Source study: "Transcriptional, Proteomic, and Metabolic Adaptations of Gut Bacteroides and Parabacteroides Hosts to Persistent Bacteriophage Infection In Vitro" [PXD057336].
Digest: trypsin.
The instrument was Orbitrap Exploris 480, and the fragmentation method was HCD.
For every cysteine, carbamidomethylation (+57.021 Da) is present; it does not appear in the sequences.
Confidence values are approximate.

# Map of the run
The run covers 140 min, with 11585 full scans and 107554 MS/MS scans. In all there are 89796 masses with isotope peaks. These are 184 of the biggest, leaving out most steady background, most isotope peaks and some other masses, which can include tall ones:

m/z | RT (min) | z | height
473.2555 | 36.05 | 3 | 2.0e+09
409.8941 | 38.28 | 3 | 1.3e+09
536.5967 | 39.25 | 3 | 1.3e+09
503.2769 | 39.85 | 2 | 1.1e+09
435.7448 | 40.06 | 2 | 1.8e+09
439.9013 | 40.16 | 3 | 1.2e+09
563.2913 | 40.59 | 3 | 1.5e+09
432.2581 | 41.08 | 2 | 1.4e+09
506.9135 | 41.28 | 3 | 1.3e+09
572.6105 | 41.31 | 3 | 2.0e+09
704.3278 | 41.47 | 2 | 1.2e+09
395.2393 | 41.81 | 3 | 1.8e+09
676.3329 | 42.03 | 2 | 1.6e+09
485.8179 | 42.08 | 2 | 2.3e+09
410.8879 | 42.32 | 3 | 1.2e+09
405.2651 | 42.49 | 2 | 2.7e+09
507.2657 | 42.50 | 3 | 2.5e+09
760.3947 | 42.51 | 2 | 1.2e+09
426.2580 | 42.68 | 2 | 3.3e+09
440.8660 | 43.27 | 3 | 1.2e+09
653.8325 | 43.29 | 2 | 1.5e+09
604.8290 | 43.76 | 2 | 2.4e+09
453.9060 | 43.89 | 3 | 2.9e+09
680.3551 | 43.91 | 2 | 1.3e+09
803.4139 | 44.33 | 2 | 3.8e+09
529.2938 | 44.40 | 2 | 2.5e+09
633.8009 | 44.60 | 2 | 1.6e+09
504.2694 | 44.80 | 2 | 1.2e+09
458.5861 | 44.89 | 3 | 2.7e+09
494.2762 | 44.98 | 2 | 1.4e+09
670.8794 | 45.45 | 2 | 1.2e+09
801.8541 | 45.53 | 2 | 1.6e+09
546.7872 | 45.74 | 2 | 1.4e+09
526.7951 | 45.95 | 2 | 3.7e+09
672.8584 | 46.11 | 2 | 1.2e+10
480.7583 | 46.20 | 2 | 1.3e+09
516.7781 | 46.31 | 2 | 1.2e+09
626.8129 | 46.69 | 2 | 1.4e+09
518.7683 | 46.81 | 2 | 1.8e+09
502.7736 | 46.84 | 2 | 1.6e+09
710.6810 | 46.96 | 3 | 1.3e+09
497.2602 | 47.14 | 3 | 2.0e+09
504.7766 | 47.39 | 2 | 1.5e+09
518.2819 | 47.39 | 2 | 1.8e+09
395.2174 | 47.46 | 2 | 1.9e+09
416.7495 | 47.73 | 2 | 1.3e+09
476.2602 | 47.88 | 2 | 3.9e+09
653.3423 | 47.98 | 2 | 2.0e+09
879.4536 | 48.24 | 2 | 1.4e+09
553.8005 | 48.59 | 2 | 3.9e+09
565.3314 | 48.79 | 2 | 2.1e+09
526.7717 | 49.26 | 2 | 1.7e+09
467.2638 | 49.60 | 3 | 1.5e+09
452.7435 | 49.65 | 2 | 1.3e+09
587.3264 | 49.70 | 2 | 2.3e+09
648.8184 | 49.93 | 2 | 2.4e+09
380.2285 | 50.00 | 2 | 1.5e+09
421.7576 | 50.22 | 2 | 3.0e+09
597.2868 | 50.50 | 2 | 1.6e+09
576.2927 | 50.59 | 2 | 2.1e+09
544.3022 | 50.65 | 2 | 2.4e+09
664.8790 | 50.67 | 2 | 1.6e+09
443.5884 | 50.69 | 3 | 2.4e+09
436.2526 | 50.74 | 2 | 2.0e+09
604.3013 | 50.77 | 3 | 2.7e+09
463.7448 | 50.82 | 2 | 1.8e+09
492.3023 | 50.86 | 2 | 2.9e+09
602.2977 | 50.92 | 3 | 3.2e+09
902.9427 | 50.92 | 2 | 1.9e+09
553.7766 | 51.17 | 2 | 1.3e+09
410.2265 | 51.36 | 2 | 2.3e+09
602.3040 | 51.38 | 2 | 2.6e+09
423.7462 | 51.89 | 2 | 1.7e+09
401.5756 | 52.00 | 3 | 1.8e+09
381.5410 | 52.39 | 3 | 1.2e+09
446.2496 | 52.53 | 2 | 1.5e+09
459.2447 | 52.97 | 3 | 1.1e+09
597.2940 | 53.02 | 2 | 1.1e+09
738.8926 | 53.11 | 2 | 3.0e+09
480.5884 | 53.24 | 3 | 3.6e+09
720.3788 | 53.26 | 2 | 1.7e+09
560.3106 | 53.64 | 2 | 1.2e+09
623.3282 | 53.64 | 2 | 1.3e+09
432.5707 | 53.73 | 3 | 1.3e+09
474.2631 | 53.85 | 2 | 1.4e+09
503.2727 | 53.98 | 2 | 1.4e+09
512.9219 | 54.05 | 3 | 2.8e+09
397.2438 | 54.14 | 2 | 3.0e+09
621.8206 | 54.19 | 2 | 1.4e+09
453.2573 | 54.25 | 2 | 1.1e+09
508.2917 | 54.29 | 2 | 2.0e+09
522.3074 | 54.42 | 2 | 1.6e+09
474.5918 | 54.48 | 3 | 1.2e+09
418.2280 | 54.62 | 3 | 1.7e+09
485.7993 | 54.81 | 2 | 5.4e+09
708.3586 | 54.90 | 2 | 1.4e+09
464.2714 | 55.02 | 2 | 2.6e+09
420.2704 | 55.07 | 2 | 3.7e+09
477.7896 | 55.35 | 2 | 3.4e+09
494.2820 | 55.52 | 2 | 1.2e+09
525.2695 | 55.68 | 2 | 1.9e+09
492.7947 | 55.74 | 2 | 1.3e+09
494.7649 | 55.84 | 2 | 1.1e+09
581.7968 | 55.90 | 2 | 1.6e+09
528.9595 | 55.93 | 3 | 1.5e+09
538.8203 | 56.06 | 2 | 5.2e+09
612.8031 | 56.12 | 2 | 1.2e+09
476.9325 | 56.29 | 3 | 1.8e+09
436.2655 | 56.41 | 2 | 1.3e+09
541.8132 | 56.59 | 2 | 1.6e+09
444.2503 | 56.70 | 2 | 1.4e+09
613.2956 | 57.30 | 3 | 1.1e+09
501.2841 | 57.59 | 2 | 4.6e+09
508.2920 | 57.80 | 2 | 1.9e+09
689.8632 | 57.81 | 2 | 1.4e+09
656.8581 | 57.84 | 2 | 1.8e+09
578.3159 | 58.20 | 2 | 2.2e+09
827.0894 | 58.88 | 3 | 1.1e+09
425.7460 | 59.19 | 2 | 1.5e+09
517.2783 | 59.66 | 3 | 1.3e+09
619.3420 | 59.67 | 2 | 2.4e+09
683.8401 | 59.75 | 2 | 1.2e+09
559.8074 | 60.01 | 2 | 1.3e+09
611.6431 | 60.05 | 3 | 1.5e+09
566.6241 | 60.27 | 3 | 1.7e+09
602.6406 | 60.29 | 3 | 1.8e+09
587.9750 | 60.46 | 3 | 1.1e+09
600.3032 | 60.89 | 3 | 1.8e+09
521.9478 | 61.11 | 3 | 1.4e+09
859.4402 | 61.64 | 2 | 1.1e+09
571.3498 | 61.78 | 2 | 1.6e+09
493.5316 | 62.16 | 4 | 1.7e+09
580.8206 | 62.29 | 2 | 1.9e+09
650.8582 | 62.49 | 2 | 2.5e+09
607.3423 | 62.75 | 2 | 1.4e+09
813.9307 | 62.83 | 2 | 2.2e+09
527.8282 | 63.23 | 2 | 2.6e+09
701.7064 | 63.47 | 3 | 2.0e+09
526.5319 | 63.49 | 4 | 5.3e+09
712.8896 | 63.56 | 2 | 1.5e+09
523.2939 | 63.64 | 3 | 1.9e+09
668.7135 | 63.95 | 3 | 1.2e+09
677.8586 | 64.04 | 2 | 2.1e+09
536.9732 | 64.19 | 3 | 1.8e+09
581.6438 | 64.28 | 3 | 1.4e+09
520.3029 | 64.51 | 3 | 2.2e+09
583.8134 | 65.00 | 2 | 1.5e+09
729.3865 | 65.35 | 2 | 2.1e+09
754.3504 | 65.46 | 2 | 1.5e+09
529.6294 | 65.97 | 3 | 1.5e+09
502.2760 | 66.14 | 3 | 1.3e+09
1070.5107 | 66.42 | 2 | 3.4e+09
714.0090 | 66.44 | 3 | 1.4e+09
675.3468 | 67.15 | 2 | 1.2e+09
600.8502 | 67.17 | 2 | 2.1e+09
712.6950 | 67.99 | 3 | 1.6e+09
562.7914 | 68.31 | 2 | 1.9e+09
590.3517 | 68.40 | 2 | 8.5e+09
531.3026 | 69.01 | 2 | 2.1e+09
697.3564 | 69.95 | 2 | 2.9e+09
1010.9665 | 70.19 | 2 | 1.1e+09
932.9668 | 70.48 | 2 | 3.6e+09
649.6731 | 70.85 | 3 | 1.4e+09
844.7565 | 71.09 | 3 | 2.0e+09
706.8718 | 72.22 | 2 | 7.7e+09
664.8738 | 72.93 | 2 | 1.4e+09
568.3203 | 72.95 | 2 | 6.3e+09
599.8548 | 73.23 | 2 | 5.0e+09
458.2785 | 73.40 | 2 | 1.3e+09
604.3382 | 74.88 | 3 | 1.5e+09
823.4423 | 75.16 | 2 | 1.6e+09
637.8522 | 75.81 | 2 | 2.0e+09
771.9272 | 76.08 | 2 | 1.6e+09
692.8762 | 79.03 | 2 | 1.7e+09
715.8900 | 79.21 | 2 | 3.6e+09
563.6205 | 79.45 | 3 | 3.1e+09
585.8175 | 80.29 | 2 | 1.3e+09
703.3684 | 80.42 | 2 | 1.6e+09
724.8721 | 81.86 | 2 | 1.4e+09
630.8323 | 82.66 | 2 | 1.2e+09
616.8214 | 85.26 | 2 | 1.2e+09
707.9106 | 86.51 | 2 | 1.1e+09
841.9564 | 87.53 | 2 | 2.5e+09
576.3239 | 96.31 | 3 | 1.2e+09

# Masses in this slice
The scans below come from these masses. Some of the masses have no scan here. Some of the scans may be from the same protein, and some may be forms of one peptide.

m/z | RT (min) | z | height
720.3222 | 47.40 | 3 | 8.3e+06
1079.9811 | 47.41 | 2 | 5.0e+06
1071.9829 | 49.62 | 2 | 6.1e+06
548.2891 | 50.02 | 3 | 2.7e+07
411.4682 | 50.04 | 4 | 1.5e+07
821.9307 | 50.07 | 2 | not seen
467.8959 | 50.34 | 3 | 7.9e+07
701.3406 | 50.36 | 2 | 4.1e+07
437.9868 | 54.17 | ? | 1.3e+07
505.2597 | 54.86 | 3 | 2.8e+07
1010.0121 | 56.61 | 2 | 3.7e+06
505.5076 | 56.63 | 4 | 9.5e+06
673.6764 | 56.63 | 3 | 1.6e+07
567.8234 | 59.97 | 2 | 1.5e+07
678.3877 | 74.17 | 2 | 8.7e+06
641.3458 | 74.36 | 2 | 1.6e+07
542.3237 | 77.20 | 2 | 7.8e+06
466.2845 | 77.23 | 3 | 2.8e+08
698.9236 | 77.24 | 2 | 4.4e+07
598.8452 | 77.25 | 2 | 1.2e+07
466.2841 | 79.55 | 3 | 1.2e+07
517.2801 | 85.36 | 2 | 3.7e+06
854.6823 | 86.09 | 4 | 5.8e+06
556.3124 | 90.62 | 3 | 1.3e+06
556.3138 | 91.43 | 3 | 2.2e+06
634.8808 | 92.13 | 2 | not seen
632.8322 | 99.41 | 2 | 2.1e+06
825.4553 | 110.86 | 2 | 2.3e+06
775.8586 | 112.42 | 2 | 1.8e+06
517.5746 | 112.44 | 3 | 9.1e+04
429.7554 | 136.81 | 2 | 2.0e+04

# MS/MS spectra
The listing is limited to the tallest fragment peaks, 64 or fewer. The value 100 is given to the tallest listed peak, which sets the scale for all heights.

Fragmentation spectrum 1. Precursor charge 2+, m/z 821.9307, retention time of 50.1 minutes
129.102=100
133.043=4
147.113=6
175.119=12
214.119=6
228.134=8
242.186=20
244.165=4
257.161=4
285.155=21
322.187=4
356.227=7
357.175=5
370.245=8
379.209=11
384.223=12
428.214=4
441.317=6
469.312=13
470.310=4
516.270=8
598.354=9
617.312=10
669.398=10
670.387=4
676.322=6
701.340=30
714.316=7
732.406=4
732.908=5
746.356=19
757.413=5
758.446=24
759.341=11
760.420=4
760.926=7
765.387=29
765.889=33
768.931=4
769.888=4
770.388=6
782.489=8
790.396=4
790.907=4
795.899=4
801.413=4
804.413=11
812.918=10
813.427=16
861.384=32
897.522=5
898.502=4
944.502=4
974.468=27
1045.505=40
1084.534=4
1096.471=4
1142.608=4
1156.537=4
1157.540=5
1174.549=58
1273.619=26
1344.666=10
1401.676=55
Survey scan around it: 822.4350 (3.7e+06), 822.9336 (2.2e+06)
Fragment annotation: 1174.549: y10, 1401.676: y13, 1045.505: y9, 765.889: y14++ iso1, 861.384: y7, 701.340: y13++, 765.387: y14++, 974.468: y8, 1273.619: y11, 242.186: b2, 746.356: y6, 469.312: b5, 175.119: y1, 379.209: y3, 617.312: y5, 812.918: p-H2O++, 1344.666: y12, 669.398: b7, 598.354: b6, 228.134: internal-GAV, 370.245: b4, 516.270: y4, 356.227: internal-KGAV, 441.317: a5, 357.175: internal-GAVE, 1157.540: y10-H2O iso1, 1156.537: y10-H2O, 257.161: internal-KGA, 322.187: y2
Possible sequences:
1. LKGAVEAIDETHGFR [99%]

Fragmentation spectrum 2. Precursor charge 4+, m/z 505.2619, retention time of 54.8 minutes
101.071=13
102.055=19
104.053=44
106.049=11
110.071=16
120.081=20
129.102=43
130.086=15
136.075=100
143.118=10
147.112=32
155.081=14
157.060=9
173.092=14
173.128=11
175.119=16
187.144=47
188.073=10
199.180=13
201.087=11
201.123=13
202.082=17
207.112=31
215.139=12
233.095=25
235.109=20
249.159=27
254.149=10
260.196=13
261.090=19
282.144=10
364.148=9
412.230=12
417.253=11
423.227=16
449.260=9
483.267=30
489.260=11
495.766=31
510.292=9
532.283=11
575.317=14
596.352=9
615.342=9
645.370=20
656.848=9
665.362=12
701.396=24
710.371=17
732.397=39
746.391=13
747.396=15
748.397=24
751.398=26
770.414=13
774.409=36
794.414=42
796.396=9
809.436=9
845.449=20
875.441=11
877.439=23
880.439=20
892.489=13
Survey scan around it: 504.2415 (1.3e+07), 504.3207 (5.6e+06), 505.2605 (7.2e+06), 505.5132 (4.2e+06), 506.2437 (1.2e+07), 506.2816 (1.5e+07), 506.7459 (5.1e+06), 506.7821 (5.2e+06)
Fragment annotation: 129.102: y1-H2O, 147.112: y1, 483.267: y5, 102.055: a1, 110.071: Imm-H, 130.086: y1-NH3, 173.092: a2, 770.414: y8, 412.230: y4, 201.087: b2, 282.144: b3-H2O, 596.352: y6
Possible sequences:
1. EAVENDVHVVGVSSLAAGHK [90%]

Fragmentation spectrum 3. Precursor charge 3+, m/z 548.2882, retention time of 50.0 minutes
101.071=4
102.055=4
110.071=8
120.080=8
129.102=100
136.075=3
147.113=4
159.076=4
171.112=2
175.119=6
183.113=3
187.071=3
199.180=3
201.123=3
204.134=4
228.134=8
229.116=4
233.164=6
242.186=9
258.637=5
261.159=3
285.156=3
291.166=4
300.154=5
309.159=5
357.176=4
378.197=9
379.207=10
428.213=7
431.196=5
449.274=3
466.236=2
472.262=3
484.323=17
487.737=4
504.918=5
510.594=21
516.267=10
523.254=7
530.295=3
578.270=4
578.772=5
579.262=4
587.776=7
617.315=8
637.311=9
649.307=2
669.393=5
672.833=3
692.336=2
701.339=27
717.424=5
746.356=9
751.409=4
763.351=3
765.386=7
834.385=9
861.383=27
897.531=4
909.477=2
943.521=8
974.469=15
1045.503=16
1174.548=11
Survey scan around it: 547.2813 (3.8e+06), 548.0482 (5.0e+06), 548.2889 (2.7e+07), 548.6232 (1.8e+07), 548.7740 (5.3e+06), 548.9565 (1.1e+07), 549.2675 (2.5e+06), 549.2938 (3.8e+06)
Same neutral mass as scan 1, at another charge and at about the same time. Recurring here: scan 1's y5, y6, y7, y8, y9, y10, y13++ and y14++.
Fragment annotation: 861.383: y7, 701.339: y13++, 510.594: y14+++, 1045.503: y9, 974.469: y8, 1174.548: y10, 379.207: y3, 516.267: y4, 746.356: y6, 242.186: b2, 637.311: y11++, 228.134: internal-GAV, 617.315: y5, 110.071: Imm-H, 120.080: Imm-F, 587.776: y10++, 765.386: y14++, 523.254: y9++, 175.119: y1, 669.393: b7, 258.637: y4++, 309.159: y5++, 578.772: y10-H2O++, 431.196: y7++, 300.154: y5-H2O++, 229.116: internal-VE, 357.176: internal-GAVE, 291.166: b6-NH3++, 487.737: y8++, 102.055: Imm-E, 579.262: y10-NH3++, 201.123: internal-VE-CO, 672.833: y12++, 171.112: internal-AV, 692.336: y13-H2O++
Possible sequences:
1. LKGAVEAIDETHGFR [99%]

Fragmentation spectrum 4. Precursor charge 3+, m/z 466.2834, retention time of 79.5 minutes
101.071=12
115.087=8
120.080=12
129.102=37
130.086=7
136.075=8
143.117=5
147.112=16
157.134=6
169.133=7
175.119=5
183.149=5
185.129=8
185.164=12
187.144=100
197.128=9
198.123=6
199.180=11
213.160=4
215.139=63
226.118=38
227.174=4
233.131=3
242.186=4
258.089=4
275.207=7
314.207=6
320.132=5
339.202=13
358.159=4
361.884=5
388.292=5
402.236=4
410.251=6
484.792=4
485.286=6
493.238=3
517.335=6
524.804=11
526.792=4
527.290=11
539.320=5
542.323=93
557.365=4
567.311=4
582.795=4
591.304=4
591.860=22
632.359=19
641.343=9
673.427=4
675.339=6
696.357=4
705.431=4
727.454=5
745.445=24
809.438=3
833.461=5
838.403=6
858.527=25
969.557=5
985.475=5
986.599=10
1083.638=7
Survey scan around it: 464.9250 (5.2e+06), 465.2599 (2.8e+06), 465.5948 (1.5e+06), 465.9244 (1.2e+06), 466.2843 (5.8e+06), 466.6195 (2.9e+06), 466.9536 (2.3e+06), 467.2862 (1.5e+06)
Fragment annotation: 187.144: a2, 542.323: y9++, 215.139: b2, 226.118: internal-PQ, 129.102: y1-H2O, 858.527: y7, 745.445: y6, 591.860: y10++, 632.359: y5, 147.112: y1, 339.202: internal-PQI, 185.164: internal-LV-CO, 101.071: Imm-Q, 199.180: internal-II-CO, 986.599: y8, 197.128: b2-H2O, 130.086: y1-NH3, 275.207: y2, 1083.638: y9, 485.286: y8-NH3++, 517.335: y4, 198.123: internal-PQ-CO, 314.207: b3, 361.884: y9+++, 969.557: y8-NH3, 539.320: b5, 388.292: y3, 227.174: internal-II, 213.160: internal-LV, 696.357: internal-PQIIDE, 484.792: y8-H2O++, 242.186: internal-LK, 358.159: internal-IDE, 567.311: internal-PQIID
Possible sequences:
1. TLVPQIIDELKK [99%]

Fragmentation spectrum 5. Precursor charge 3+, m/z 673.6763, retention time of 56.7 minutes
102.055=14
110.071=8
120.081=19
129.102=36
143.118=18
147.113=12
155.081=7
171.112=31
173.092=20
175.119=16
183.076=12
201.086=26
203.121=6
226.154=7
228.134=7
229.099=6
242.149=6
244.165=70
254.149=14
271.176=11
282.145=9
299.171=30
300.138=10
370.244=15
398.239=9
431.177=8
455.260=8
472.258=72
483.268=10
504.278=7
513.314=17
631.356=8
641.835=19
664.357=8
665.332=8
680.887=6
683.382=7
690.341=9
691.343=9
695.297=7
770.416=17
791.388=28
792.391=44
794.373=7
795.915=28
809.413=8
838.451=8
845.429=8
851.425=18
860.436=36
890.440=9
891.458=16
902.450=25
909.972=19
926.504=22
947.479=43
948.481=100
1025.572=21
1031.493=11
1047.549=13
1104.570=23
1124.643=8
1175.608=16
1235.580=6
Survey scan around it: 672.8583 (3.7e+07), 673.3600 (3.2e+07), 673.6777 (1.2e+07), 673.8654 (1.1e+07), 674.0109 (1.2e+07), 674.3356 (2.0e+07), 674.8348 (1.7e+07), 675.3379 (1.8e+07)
Relative to scan 2, this peptide measures about 0.99 Da heavier. Recurring here: scan 2's b2, y1, y5 and y8.
Fragment annotation: 129.102: y1-H2O, 860.436: y17++, 795.915: y16++, 201.086: b2, 926.504: y10, 1025.572: y11, 173.092: a2, 909.972: y18++, 851.425: y17-H2O++, 770.416: y8, 102.055: a1, 147.113: y1, 183.076: b2-H2O, 483.268: y5, 282.145: b3-H2O, 1124.643: y12, 631.356: y13++, 110.071: Imm-H, 683.382: y7, 680.887: y14++
Possible sequences:
1. EAVEN(+0.98)DVHVVGVSSLAAGHK [95%]

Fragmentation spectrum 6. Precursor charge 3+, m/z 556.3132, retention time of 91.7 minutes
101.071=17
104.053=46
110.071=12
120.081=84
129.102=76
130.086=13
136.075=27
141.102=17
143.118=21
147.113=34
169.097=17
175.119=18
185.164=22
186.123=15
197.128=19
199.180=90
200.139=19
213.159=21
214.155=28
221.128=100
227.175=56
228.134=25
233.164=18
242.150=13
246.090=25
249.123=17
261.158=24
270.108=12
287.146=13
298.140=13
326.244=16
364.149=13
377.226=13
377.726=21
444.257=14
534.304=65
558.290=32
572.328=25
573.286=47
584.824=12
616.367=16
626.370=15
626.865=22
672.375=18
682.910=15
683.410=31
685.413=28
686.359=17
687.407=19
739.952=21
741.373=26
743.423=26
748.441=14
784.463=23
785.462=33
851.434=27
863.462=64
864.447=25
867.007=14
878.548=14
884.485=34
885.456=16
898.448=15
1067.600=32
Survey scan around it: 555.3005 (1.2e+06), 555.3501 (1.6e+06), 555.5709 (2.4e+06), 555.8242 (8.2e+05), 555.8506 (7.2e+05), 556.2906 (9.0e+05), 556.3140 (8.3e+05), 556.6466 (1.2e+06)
Fragment annotation: 120.081: Imm-F, 534.304: y9++, 1067.600: y9, 214.155: a2, 685.413: y5, 572.328: y4, 175.119: y1, 101.071: a1, 242.150: b2, 110.071: Imm-H, 270.108: internal-PGD, 584.824: y10++
Possible sequences:
1. QIAVSTPGDILFHIR [90%]

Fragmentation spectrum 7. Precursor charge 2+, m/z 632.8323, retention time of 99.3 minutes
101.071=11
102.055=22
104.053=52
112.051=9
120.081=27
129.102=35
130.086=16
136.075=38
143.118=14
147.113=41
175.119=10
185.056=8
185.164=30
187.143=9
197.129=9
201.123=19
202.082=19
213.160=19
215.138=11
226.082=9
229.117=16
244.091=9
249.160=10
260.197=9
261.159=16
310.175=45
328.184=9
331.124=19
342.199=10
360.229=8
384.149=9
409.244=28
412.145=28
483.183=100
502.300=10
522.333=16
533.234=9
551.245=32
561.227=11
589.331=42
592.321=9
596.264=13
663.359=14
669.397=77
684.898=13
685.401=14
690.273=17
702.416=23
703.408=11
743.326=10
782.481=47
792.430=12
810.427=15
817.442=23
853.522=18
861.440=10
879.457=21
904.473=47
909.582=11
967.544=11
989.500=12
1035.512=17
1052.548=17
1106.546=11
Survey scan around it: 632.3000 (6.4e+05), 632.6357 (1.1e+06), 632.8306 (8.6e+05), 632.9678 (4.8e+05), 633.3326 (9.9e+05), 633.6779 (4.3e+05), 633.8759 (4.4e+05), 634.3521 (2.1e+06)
Fragment annotation: 483.183: b5, 669.397: y5, 782.481: y6, 310.175: y2, 147.113: y1, 136.075: Imm-Y, 129.102: y1-H2O, 412.145: b4, 409.244: y3, 120.081: Imm-F, 102.055: Imm-E, 853.522: y7, 130.086: y1-NH3, 522.333: y4, 596.264: b6, 101.071: Imm-Q, 743.326: b7, 384.149: a4, 360.229: internal-FIV
Possible sequences:
1. (-17.03)-QGENAIFIVYK [99%]
Probably mixed in: SNEMVEVAMSDISNQLK [z=3] - 202.082: b2, 260.197: y2, 331.124: b3, 502.300: y4, 589.331: y5, 690.273: b6, 702.416: y6, 817.442: y7, 904.473: y8, 1035.512: y9, 1106.546: y10

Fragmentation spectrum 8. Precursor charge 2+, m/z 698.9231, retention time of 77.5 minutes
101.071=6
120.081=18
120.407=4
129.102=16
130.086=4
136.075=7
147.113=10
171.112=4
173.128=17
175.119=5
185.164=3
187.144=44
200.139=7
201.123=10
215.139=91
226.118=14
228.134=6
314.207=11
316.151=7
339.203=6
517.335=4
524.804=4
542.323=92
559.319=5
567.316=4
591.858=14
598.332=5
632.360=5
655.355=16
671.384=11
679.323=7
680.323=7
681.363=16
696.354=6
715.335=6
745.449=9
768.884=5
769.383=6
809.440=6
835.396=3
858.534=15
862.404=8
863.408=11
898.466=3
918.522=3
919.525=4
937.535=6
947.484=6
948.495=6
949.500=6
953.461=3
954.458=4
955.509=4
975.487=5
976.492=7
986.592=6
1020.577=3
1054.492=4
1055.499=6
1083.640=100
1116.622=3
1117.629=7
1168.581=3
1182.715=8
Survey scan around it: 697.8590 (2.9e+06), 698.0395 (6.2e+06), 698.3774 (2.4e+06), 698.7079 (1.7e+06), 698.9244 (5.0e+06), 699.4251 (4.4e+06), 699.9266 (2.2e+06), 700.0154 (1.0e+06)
Same neutral mass as scan 4, in a different charge state, but 2 min earlier. The peaks in common include scan 4's y4, y5, y6, y7, y8, y9, y9++ and y10++.
Fragment annotation: 1083.640: y9, 542.323: y9++, 215.139: b2, 187.144: a2, 129.102: y1-H2O, 858.534: y7, 591.858: y10++, 226.118: internal-PQ, 314.207: b3, 147.113: y1, 745.449: y6, 1182.715: y10, 339.203: internal-PQI, 986.592: y8, 101.071: Imm-Q, 696.354: internal-PQIIDE, 632.360: y5, 517.335: y4, 130.086: y1-NH3, 567.316: internal-PQIID
Possible sequences:
1. TLVPQIIDELKK [99%]
Probably mixed in: SDRENIFIPTSGSNVTLLK [z=3] - 715.335: b6, 862.404: b7, 918.522: y9, 975.487: b8, 1116.622: y11

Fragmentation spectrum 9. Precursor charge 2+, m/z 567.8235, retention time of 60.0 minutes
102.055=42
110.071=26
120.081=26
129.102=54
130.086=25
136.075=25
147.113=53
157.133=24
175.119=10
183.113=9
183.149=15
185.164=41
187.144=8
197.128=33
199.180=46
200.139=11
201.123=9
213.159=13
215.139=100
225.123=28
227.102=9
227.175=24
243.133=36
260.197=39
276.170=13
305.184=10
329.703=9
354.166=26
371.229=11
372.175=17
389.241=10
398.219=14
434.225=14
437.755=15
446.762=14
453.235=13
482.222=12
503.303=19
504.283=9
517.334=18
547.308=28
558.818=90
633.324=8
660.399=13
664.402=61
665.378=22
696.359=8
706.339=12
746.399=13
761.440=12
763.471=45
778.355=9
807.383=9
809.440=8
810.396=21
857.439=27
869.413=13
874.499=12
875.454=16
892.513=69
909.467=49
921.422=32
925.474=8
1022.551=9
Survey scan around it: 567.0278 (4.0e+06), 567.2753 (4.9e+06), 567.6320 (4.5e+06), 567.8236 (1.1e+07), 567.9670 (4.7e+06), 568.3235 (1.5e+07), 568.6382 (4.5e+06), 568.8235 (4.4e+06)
Fragment annotation: 215.139: a2, 558.818: p-H2O++, 892.513: y7, 664.402: y5, 129.102: y1-H2O, 147.113: y1, 763.471: y6, 102.055: a1, 260.197: y2, 243.133: b2, 225.123: b2-H2O, 857.439: b7-H2O, 354.166: b3-H2O, 120.081: Imm-F, 130.086: y1-NH3, 503.303: y8++, 517.334: y4, 372.175: b3, 875.454: b7, 437.755: y7-H2O++, 446.762: y7++, 453.235: b4-H2O, 746.399: b6, 276.170: internal-FK, 874.499: y7-H2O, 371.229: y3-H2O, 389.241: y3, 504.283: internal-EVFK
Possible sequences:
1. ELEVFKEIK [99%]
Probably mixed in: LFHPSTGEATLIEGTK [z=3] - 305.184: y3, 398.219: b3, 434.225: y4, 547.308: y5, 761.440: y7, 869.413: b8

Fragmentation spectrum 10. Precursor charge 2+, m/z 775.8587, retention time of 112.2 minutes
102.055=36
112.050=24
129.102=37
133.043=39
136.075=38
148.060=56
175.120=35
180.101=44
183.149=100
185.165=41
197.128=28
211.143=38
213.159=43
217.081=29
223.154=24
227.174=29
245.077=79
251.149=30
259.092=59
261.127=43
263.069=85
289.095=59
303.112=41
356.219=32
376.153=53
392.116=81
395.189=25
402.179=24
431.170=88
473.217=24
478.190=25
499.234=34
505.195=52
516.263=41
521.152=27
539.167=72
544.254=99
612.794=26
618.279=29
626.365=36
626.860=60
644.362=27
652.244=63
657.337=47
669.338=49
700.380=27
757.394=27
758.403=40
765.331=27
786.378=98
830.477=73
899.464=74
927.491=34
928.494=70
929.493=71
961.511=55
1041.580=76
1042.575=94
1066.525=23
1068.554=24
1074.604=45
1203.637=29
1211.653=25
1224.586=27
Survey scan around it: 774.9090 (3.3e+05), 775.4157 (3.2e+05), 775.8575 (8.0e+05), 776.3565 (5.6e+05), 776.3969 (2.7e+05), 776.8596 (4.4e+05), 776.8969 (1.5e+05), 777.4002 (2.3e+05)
Fragment annotation: 544.254: b5, 786.378: b7, 431.170: b4, 899.464: b8, 539.167: y4, 652.244: y5, 259.092: y2-H2O, 148.060: y1, 376.153: internal-LM(+15.99)D, 505.195: internal-LM(+15.99)DE, 657.337: b6, 516.263: a5, 303.112: b3, 133.043: Imm-C(cam), 102.055: Imm-E, 356.219: internal-ILE, 765.331: y6, 521.152: y4-H2O, 402.179: internal-CQI, 473.217: internal-ACQI
Possible sequences:
1. AACQILEILM(+15.99)DEE [99%]

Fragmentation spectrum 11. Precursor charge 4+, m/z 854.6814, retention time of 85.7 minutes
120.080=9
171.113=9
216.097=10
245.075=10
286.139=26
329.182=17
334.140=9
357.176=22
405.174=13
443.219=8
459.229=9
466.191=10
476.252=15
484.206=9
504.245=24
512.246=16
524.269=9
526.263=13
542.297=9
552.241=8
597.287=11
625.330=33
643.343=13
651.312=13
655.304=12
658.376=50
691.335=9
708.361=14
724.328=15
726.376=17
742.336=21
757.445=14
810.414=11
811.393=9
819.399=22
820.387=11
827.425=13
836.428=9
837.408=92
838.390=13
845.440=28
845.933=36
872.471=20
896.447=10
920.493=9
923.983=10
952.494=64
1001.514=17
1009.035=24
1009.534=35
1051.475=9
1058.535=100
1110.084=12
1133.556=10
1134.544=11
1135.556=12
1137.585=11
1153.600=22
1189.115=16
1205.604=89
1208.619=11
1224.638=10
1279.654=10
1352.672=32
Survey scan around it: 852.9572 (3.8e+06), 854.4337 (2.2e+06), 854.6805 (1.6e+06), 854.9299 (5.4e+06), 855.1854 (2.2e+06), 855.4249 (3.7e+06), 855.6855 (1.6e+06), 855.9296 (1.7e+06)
Fragment annotation: no assignments
Possible sequences: unknown

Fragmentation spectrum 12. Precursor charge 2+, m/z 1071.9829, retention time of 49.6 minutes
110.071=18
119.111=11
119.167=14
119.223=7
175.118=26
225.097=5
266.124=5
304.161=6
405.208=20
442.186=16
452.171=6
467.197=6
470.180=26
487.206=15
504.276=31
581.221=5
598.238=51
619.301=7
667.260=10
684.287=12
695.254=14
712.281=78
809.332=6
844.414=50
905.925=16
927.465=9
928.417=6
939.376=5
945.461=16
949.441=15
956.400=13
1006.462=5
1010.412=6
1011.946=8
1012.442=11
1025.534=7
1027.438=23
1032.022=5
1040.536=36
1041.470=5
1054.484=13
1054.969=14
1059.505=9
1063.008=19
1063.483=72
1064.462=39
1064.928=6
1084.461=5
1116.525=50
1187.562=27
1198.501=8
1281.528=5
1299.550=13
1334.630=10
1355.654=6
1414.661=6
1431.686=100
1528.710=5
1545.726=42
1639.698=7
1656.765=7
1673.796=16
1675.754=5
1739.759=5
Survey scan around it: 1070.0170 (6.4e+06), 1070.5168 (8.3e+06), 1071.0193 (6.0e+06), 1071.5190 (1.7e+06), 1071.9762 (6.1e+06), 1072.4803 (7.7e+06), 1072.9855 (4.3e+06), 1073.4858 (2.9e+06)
Fragment annotation: 1431.686: y13, 712.281: b6, 598.238: b5, 844.414: y7, 1116.525: y10, 1545.726: y14, 504.276: y4, 1187.562: y11, 470.180: b4, 175.118: y1, 1027.438: b9, 405.208: y3, 110.071: Imm-H, 1673.796: y15, 905.925: y16++, 442.186: a4, 945.461: y8, 949.441: y17++, 695.254: b6-NH3, 1299.550: b12, 956.400: b8, 684.287: a6, 1334.630: y12, 1059.505: y9, 1198.501: b11, 619.301: y5, 1656.765: y15-NH3, 1639.698: b15, 467.197: internal-NSHQ, 452.171: b4-H2O, 1010.412: b9-NH3, 304.161: y2, 1414.661: y13-NH3, 809.332: b7, 266.124: internal-HQ, 1084.461: b10, 1528.710: y14-NH3, 1281.528: b12-H2O, 225.097: internal-SH, 939.376: b8-NH3, 1006.462: y18++
Possible sequences:
1. MNSHQNPFAGNTPQDVTER [99%]

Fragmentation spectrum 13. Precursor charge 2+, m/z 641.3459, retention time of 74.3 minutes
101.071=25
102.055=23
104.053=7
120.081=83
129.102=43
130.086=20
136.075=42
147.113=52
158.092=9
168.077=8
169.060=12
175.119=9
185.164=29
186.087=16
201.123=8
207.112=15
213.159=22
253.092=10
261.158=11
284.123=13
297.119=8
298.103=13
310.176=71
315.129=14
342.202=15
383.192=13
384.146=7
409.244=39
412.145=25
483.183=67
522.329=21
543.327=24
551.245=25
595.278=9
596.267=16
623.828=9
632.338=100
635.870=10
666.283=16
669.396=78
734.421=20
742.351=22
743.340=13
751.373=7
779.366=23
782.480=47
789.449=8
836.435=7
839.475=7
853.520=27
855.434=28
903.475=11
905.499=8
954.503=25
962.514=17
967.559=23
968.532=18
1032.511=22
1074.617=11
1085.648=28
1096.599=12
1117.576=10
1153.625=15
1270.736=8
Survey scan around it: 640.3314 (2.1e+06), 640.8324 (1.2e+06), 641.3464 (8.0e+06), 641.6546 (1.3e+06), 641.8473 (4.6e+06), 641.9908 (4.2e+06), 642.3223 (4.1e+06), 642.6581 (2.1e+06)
Against scan 7, the neutral mass is about 17.03 Da heavier. Recurring here: scan 7's y1, y2, y3, y4, y5, y6 and y7.
Fragment annotation: 632.338: p-H2O++, 120.081: Imm-F, 669.396: y5, 310.176: y2, 483.183: b5-NH3, 147.113: y1, 782.480: y6, 129.102: y1-H2O, 136.075: Imm-Y, 409.244: y3, 185.164: internal-IV-CO, 855.434: b8-H2O, 853.520: y7, 101.071: a1, 412.145: b4-NH3, 954.503: b9-H2O, 102.055: Imm-E, 967.559: y8, 742.351: b7-H2O, 213.159: internal-IV, 522.329: y4, 130.086: y1-NH3, 596.267: b6-NH3, 186.087: b2, 1153.625: y10, 315.129: b3, 298.103: b3-NH3, 743.340: b7-NH3, 169.060: b2-NH3, 1096.599: y9, 261.158: internal-IF, 1117.576: b10-H2O, 158.092: a2, 595.278: b6-H2O, 168.077: b2-H2O, 297.119: b3-H2O
Possible sequences:
1. QGENAIFIVYK [99%]
Probably mixed in: DHGLENLIEGELRPGM(+15.99)K [z=3] - 253.092: b2, 666.283: b6, 779.366: b7, 903.475: y8, 1032.511: y9

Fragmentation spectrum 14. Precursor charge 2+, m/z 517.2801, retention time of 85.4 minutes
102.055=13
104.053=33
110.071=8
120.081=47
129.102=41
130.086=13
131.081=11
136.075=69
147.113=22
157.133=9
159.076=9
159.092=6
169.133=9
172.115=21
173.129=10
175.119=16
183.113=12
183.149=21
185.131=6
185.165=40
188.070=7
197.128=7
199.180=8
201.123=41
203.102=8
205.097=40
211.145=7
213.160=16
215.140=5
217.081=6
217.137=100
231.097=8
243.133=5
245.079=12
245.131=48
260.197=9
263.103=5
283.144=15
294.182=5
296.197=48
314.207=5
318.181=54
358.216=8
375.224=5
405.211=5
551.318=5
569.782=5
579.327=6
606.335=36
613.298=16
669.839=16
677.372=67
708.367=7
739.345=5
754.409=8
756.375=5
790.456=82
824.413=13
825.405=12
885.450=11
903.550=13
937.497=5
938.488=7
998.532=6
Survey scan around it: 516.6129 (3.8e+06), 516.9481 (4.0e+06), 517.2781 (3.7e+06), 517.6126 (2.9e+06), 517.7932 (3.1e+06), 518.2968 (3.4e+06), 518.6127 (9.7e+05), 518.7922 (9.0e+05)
Fragment annotation: no assignments
Possible sequences: unidentified

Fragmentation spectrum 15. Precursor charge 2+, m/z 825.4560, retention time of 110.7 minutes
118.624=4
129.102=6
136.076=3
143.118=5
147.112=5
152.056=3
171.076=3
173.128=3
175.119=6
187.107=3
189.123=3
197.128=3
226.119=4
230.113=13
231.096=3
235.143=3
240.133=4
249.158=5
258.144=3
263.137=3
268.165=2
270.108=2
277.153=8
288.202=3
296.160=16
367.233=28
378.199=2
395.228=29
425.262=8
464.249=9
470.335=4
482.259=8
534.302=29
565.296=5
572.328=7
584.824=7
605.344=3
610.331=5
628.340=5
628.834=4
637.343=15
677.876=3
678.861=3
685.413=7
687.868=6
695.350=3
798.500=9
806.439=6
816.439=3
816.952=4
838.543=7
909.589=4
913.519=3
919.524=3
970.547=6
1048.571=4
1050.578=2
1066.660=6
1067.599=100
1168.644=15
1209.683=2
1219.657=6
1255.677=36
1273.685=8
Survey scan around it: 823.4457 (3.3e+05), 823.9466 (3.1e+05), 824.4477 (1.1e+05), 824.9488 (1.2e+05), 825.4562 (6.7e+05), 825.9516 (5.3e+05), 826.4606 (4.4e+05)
Relative to scan 6, the neutral mass is about 17.02 Da lighter. Recurring here: scan 6's y1, y4, y5, y9, y9++ and y10++.
Fragment annotation: 1067.599: y9, 1255.677: y11, 395.228: b4, 534.302: y9++, 367.233: a4, 296.160: b3, 1168.644: y10, 464.249: b5-H2O, 798.500: y6, 482.259: b5, 425.262: y3, 584.824: y10++, 572.328: y4, 685.413: y5, 175.119: y1, 970.547: y8, 628.340: y11++, 565.296: b6-H2O, 240.133: internal-AVS-H2O, 258.144: internal-AVS, 288.202: y2, 197.128: a2, 187.107: internal-VS, 677.876: y12++, 913.519: y7, 270.108: internal-PGD, 268.165: a3, 1050.578: y9-NH3, 378.199: b4-NH3
Possible sequences:
1. (-17.03)-QIAVSTPGDILFHIR [99%]
Probably mixed in: LYTPQEISAM(+15.99)ILQK [z=2] - 147.112: y1, 277.153: b2, 806.439: y7, 919.524: y8, 1048.571: y9, 1273.685: y11

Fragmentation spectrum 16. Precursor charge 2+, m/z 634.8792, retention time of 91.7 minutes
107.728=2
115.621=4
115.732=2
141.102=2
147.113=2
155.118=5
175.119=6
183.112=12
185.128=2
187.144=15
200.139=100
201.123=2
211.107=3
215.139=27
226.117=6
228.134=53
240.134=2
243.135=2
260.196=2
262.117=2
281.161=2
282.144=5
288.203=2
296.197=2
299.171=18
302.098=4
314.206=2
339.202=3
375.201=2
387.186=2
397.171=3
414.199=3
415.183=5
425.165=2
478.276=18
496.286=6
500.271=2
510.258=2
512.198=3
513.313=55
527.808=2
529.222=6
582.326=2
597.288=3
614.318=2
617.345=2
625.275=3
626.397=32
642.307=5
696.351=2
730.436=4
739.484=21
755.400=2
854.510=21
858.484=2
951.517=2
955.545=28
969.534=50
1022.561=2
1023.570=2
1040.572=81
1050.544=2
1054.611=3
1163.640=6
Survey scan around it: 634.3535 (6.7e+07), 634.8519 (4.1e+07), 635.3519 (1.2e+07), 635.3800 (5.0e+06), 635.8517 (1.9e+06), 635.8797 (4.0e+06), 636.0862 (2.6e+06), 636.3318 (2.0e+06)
Relative to scan 4, the neutral mass is about 128.08 Da lighter. Recurring here: that scan's b2, b3 and y1. Shifted by that mass, divided by the ion's charge: that scan's y7 to 730.436 (y6 here), y9 to 955.545 (y8 here), y9++ to 478.276 (y8++ here), y10++ to 527.808 (y9++ here).
Fragment annotation: 955.545: y8, 215.139: b2, 478.276: y8++, 187.144: a2, 730.436: y6, 1054.611: y9, 314.206: b3, 617.345: y5, 858.484: y7, 527.808: y9++, 260.196: y2, 147.113: y1, 296.197: b3-H2O
Possible sequences:
1. TLVPQIIDELK [75%]
2. TLVPQVIEELK [15%]
Probably mixed in: NLADDILPQLR [z=2] - 175.119: y1, 228.134: b2, 288.203: y2, 299.171: b3, 414.199: b4, 513.313: y4, 529.222: b5, 626.397: y5, 642.307: b6, 739.484: y6, 854.510: y7, 969.534: y8, 1040.572: y9

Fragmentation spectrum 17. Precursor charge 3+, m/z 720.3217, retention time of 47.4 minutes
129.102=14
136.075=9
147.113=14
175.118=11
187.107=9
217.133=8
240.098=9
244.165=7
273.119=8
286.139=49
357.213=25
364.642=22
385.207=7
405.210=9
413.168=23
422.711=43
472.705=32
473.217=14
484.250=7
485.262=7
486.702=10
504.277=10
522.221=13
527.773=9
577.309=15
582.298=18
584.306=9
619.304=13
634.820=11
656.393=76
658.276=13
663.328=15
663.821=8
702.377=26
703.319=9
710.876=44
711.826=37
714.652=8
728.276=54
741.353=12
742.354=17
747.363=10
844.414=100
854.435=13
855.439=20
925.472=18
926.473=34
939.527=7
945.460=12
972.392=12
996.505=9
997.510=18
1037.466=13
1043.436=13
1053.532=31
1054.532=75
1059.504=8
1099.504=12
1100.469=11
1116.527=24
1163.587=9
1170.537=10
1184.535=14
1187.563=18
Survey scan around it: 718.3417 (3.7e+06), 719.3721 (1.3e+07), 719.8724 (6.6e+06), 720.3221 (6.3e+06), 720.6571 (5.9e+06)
Relative to scan 12, the neutral mass is about 15.99 Da heavier. The peaks in common include scan 12's y3, y4, y5, y7, y8, y9, y10 and y11. Shifted by that mass: that scan's b6 to 728.276, b8 to 972.392, b9 to 1043.436.
Fragment annotation: 844.414: y7, 728.276: b6, 422.711: y7++, 1116.527: y10, 413.168: b7++, 364.642: b6++, 1187.563: y11, 658.276: b12++, 1043.436: b9, 619.304: y5, 522.221: b9++, 945.460: y8, 972.392: b8, 1099.504: y10-NH3, 175.118: y1, 486.702: b8++, 747.363: y6, 1170.537: y11-NH3, 504.277: y4, 405.210: y3, 1059.504: y9, 273.119: internal-GNT, 714.652: p-NH3+++
Possible sequences:
1. M(+15.99)NSHQNPFAGNTPQDVTER [99%]
Probably mixed in: LGDVGAAIQEHAEK [z=2] - 147.113: y1, 286.139: b3, 385.207: b4, 484.250: y4, 584.306: b7, 741.353: y6, 854.435: y7, 925.472: y8, 996.505: y9, 1053.532: y10

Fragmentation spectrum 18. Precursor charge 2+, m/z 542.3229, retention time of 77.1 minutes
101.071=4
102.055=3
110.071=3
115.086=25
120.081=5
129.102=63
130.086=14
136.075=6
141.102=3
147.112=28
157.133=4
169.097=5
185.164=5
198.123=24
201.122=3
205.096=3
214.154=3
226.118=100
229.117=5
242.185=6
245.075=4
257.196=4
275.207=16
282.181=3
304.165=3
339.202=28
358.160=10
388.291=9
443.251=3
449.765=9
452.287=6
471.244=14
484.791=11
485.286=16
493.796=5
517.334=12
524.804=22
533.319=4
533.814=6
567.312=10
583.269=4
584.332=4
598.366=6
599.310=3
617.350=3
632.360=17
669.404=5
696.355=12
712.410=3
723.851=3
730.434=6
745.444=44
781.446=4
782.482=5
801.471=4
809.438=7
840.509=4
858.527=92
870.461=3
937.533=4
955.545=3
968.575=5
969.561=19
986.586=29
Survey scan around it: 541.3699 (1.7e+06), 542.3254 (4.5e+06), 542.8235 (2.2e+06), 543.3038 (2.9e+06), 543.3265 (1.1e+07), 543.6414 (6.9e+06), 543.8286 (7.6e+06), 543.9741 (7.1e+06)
Against scan 4, the neutral mass is about 313.20 Da lighter. The peaks in common include that scan's y1, y2, y3, y4, y5, y6, y7 and y8. Shifted by that mass: that scan's b5 to 226.118 (b2 here).
Fragment annotation: 226.118: b2, 858.527: y7, 129.102: y1-H2O, 745.444: y6, 986.586: y8, 339.202: b3, 147.112: y1, 198.123: a2, 969.561: y8-NH3, 632.360: y5, 275.207: y2, 485.286: y8-NH3++, 471.244: internal-IIDE, 130.086: y1-NH3, 517.334: y4, 696.355: b6, 484.791: y8-H2O++, 358.160: internal-IDE, 567.312: b5, 388.291: y3, 809.438: b7, 452.287: b4, 533.814: p-NH3++, 242.185: internal-LK, 229.117: internal-ID, 968.575: y8-H2O, 493.796: y8++, 840.509: y7-H2O, 101.071: Imm-Q, 245.075: internal-DE, 781.446: a7, 937.533: b8, 257.196: y2-H2O, 533.319: p-H2O++, 201.122: internal-ID-CO, 102.055: Imm-E
Possible sequences:
1. PQIIDELKK [99%]

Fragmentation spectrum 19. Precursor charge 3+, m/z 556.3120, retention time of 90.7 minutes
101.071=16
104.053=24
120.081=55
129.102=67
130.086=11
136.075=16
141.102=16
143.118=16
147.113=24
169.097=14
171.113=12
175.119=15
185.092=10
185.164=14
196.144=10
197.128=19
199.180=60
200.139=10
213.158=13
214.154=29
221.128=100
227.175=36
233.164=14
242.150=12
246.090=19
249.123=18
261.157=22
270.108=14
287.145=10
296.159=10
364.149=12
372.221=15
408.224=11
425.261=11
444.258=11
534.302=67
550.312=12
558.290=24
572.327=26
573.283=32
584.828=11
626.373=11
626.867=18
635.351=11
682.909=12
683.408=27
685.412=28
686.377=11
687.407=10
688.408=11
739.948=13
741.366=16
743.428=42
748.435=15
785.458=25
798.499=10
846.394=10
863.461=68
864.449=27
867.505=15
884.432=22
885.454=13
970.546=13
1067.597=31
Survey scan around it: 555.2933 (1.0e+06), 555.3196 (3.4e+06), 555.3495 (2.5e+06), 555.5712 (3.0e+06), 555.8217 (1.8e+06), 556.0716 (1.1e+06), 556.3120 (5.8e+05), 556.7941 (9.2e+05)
The same precursor as scan 6. Shared peaks include that scan's b2, y1, y4, y5, y9, y9++ and y10++.
Fragment annotation: 534.302: y9++, 120.081: Imm-F, 1067.597: y9, 214.154: a2, 685.412: y5, 572.327: y4, 101.071: a1, 175.119: y1, 270.108: internal-PGD, 970.546: y8, 242.150: b2, 550.312: p-H2O+++, 425.261: y3, 584.828: y10++, 798.499: y6, 296.159: b3-NH3
Possible sequences:
1. QIAVSTPGDILFHIR [99%]
Probably mixed in: TFDLNLFNK [z=2] - 147.113: y1, 249.123: b2, 261.157: y2, 364.149: b3, 408.224: y3, 635.351: y5, 748.435: y6, 863.461: y7

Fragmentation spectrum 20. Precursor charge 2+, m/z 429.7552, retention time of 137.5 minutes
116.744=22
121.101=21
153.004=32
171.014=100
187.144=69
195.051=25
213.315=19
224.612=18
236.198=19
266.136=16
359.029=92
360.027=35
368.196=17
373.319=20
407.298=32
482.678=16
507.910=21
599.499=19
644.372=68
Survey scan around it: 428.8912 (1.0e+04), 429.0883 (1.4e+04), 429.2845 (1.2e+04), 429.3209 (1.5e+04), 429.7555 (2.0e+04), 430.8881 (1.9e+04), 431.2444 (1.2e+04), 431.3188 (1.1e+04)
Fragment annotation: no assignments
Possible sequences: not identified

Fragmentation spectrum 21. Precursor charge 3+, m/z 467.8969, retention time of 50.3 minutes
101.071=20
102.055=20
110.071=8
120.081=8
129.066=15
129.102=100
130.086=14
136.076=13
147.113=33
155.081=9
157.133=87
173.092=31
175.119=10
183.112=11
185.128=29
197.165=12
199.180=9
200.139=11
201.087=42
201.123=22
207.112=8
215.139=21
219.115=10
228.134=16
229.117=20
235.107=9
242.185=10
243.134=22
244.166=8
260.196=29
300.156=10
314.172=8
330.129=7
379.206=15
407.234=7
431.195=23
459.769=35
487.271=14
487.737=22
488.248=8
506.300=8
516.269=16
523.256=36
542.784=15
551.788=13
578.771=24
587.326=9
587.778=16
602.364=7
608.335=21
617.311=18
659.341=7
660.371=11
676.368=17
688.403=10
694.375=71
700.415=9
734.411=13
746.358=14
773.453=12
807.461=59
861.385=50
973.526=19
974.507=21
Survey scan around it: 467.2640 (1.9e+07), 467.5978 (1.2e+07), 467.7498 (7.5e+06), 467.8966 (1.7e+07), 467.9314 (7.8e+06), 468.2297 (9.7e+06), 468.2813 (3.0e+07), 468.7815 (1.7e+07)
Compared with scan 3, the neutral mass is about 241.17 Da lighter. The peaks in common include scan 3's y4, y5, y6, y7, y7++, y8++, y9++ and y10++.
Fragment annotation: 861.385: y7, 523.256: y9++, 578.771: y10-H2O++, 431.195: y7++, 487.737: y8++, 101.071: a2, 102.055: Imm-E, 617.311: y5, 587.778: y10++, 516.269: y4, 228.134: b3, 129.066: b2, 379.206: y3, 746.358: y6, 200.139: a3, 175.119: y1, 300.156: y5-H2O++, 314.172: internal-EAI, 110.071: Imm-H, 120.081: Imm-F
Possible sequences:
1. GAVEAIDETHGFR [99%]
Probably mixed in: AEEVVLM(+15.99)K [z=2] - 147.113: y1, 201.087: b2, 330.129: b3, 407.234: y3, 506.300: y4, 734.411: y6

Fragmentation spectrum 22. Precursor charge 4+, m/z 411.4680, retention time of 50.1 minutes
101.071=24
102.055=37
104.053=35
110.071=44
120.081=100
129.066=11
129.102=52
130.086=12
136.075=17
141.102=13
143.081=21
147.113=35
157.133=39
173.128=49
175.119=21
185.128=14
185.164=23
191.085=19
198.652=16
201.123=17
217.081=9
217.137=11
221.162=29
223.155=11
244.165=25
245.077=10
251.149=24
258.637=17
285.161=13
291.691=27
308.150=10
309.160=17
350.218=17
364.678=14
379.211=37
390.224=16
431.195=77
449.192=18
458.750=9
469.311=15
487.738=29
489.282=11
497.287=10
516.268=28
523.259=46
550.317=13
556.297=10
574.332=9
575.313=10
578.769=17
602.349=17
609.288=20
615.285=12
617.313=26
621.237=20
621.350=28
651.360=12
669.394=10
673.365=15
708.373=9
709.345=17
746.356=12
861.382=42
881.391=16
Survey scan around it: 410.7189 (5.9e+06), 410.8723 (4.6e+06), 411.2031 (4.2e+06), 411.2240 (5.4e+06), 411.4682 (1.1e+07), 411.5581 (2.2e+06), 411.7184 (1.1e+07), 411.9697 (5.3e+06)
Same neutral mass as scan 3, at another charge and at about the same time. Recurring here: that scan's y4++, y5, y5++, y6, y7, y7++, y8++ and y9++.
Fragment annotation: 120.081: Imm-F, 431.195: y7++, 523.259: y9++, 110.071: Imm-H, 861.382: y7, 379.211: y3, 102.055: Imm-E, 487.738: y8++, 516.268: y4, 617.313: y5, 175.119: y1, 258.637: y4++, 309.160: y5++, 578.769: y10-H2O++, 469.311: b5, 364.678: y6-H2O++, 141.102: b3-H2O++, 746.356: y6, 669.394: b7
Possible sequences:
1. LKGAVEAIDETHGFR [99%]
Probably mixed in: VLHFIGDNCR [z=3] - 350.218: b3, 449.192: y3, 497.287: b4, 621.237: y5, 881.391: y7

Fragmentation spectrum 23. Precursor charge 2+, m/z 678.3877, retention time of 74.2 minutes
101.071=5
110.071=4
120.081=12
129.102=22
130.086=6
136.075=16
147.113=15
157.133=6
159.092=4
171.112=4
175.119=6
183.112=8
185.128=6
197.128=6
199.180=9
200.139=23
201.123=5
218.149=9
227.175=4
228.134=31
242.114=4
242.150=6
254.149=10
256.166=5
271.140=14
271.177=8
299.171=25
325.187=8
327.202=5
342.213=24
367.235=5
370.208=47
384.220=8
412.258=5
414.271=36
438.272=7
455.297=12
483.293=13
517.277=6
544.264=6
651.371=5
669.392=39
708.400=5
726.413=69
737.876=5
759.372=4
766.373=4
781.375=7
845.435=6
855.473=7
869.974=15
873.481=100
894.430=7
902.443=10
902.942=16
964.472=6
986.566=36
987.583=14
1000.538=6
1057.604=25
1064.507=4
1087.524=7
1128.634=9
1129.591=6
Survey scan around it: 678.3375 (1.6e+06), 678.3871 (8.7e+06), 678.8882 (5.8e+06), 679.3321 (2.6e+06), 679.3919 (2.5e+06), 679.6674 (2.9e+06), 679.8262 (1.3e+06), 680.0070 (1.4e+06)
Fragment annotation: 873.481: y9, 726.413: y8, 370.208: b5, 669.392: y7, 986.566: y10, 414.271: y4, 228.134: b3, 299.171: b4, 1057.604: y11, 342.213: a5, 200.139: a3, 129.102: y1-H2O, 147.113: y1, 483.293: b6, 455.297: a6, 120.081: Imm-F, 218.149: y2, 1128.634: y12, 271.177: a4, 855.473: y9-H2O, 197.128: internal-PV, 157.133: internal-AI-CO, 130.086: y1-NH3, 242.150: internal-VAA, 185.128: internal-AI, 256.166: internal-AAI, 708.400: y8-H2O, 101.071: a2, 201.123: y2-NH3, 171.112: internal-VA
Possible sequences:
1. AGVAAIFGPGTPVAK [99%]

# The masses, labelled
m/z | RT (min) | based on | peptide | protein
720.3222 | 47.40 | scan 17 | M(+15.99)NSHQNPFAGNTPQDVTER | Dyp-type peroxidase (A0A415NEA1)
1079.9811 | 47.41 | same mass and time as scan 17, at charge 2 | M(+15.99)NSHQNPFAGNTPQDVTER | Dyp-type peroxidase (A0A415NEA1)
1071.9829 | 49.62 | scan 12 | MNSHQNPFAGNTPQDVTER | Dyp-type peroxidase (A0A415NEA1)
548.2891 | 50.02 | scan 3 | LKGAVEAIDETHGFR | Dyp-type peroxidase (A0A415NEA1)
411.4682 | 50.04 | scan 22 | LKGAVEAIDETHGFR | Dyp-type peroxidase (A0A415NEA1)
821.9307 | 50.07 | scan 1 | LKGAVEAIDETHGFR | Dyp-type peroxidase (A0A415NEA1)
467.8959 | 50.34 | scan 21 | GAVEAIDETHGFR | Dyp-type peroxidase (A0A415NEA1)
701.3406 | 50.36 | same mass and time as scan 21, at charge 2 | GAVEAIDETHGFR | Dyp-type peroxidase (A0A415NEA1)
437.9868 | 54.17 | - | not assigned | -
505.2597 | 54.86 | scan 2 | EAVENDVHVVGVSSLAAGHK | methylmalonyl-CoA mutase (A0A3E4I5R5)
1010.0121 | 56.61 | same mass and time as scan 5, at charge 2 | EAVEN(+0.98)DVHVVGVSSLAAGHK | methylmalonyl-CoA mutase (A0A3E4I5R5)
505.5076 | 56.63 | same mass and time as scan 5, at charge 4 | EAVEN(+0.98)DVHVVGVSSLAAGHK | methylmalonyl-CoA mutase (A0A3E4I5R5)
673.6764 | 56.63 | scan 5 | EAVEN(+0.98)DVHVVGVSSLAAGHK | methylmalonyl-CoA mutase (A0A3E4I5R5)
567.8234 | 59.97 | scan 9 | ELEVFKEIK | Dyp-type peroxidase (A0A415NEA1)
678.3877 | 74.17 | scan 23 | AGVAAIFGPGTPVAK | methylmalonyl-CoA mutase (A0A3E4I5R5)
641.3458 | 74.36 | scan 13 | QGENAIFIVYK | Dyp-type peroxidase (A0A415NEA1)
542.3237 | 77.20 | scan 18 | PQIIDELKK | methylmalonyl-CoA mutase (A0A3E4I5R5)
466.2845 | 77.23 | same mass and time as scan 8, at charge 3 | TLVPQIIDELKK | methylmalonyl-CoA mutase (A0A3E4I5R5)
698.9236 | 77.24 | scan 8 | TLVPQIIDELKK | methylmalonyl-CoA mutase (A0A3E4I5R5)
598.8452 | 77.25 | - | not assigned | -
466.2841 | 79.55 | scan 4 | TLVPQIIDELKK | methylmalonyl-CoA mutase (A0A3E4I5R5)
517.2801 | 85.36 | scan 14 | not assigned | -
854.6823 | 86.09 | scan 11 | not assigned | -
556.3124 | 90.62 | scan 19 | QIAVSTPGDILFHIR | Dyp-type peroxidase (A0A415NEA1)
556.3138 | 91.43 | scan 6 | QIAVSTPGDILFHIR | Dyp-type peroxidase (A0A415NEA1)
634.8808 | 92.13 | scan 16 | TLVPQIIDELK (uncertain) | methylmalonyl-CoA mutase (A0A3E4I5R5), if the peptide is right
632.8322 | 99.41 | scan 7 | (-17.03)-QGENAIFIVYK | Dyp-type peroxidase (A0A415NEA1)
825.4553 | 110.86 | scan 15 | (-17.03)-QIAVSTPGDILFHIR | Dyp-type peroxidase (A0A415NEA1)
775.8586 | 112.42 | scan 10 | AACQILEILM(+15.99)DEE | methylmalonyl-CoA mutase (A0A3E4I5R5)
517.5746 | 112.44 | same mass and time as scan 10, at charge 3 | AACQILEILM(+15.99)DEE | methylmalonyl-CoA mutase (A0A3E4I5R5)
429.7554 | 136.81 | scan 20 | not assigned | -

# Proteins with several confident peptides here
- Scans 1, 3, 6, 7, 9, 12, 13, 15, 17, 19, 21 and 22: 6 peptides of Dyp-type peroxidase (DWZ95_02900, A0A415NEA1, Bacteroides intestinalis). These scans cover residues 1-30, 87-95, 99-113 and 131-145 of its 314 residues.
- Scans 2, 4, 5, 8, 10, 18 and 23: 5 peptides of methylmalonyl-CoA mutase (DWX27_18860, A0A3E4I5R5, Bacteroides intestinalis). These scans cover residues 632-663 and 688-715 of its 715 residues. Scan 16 may belong here too.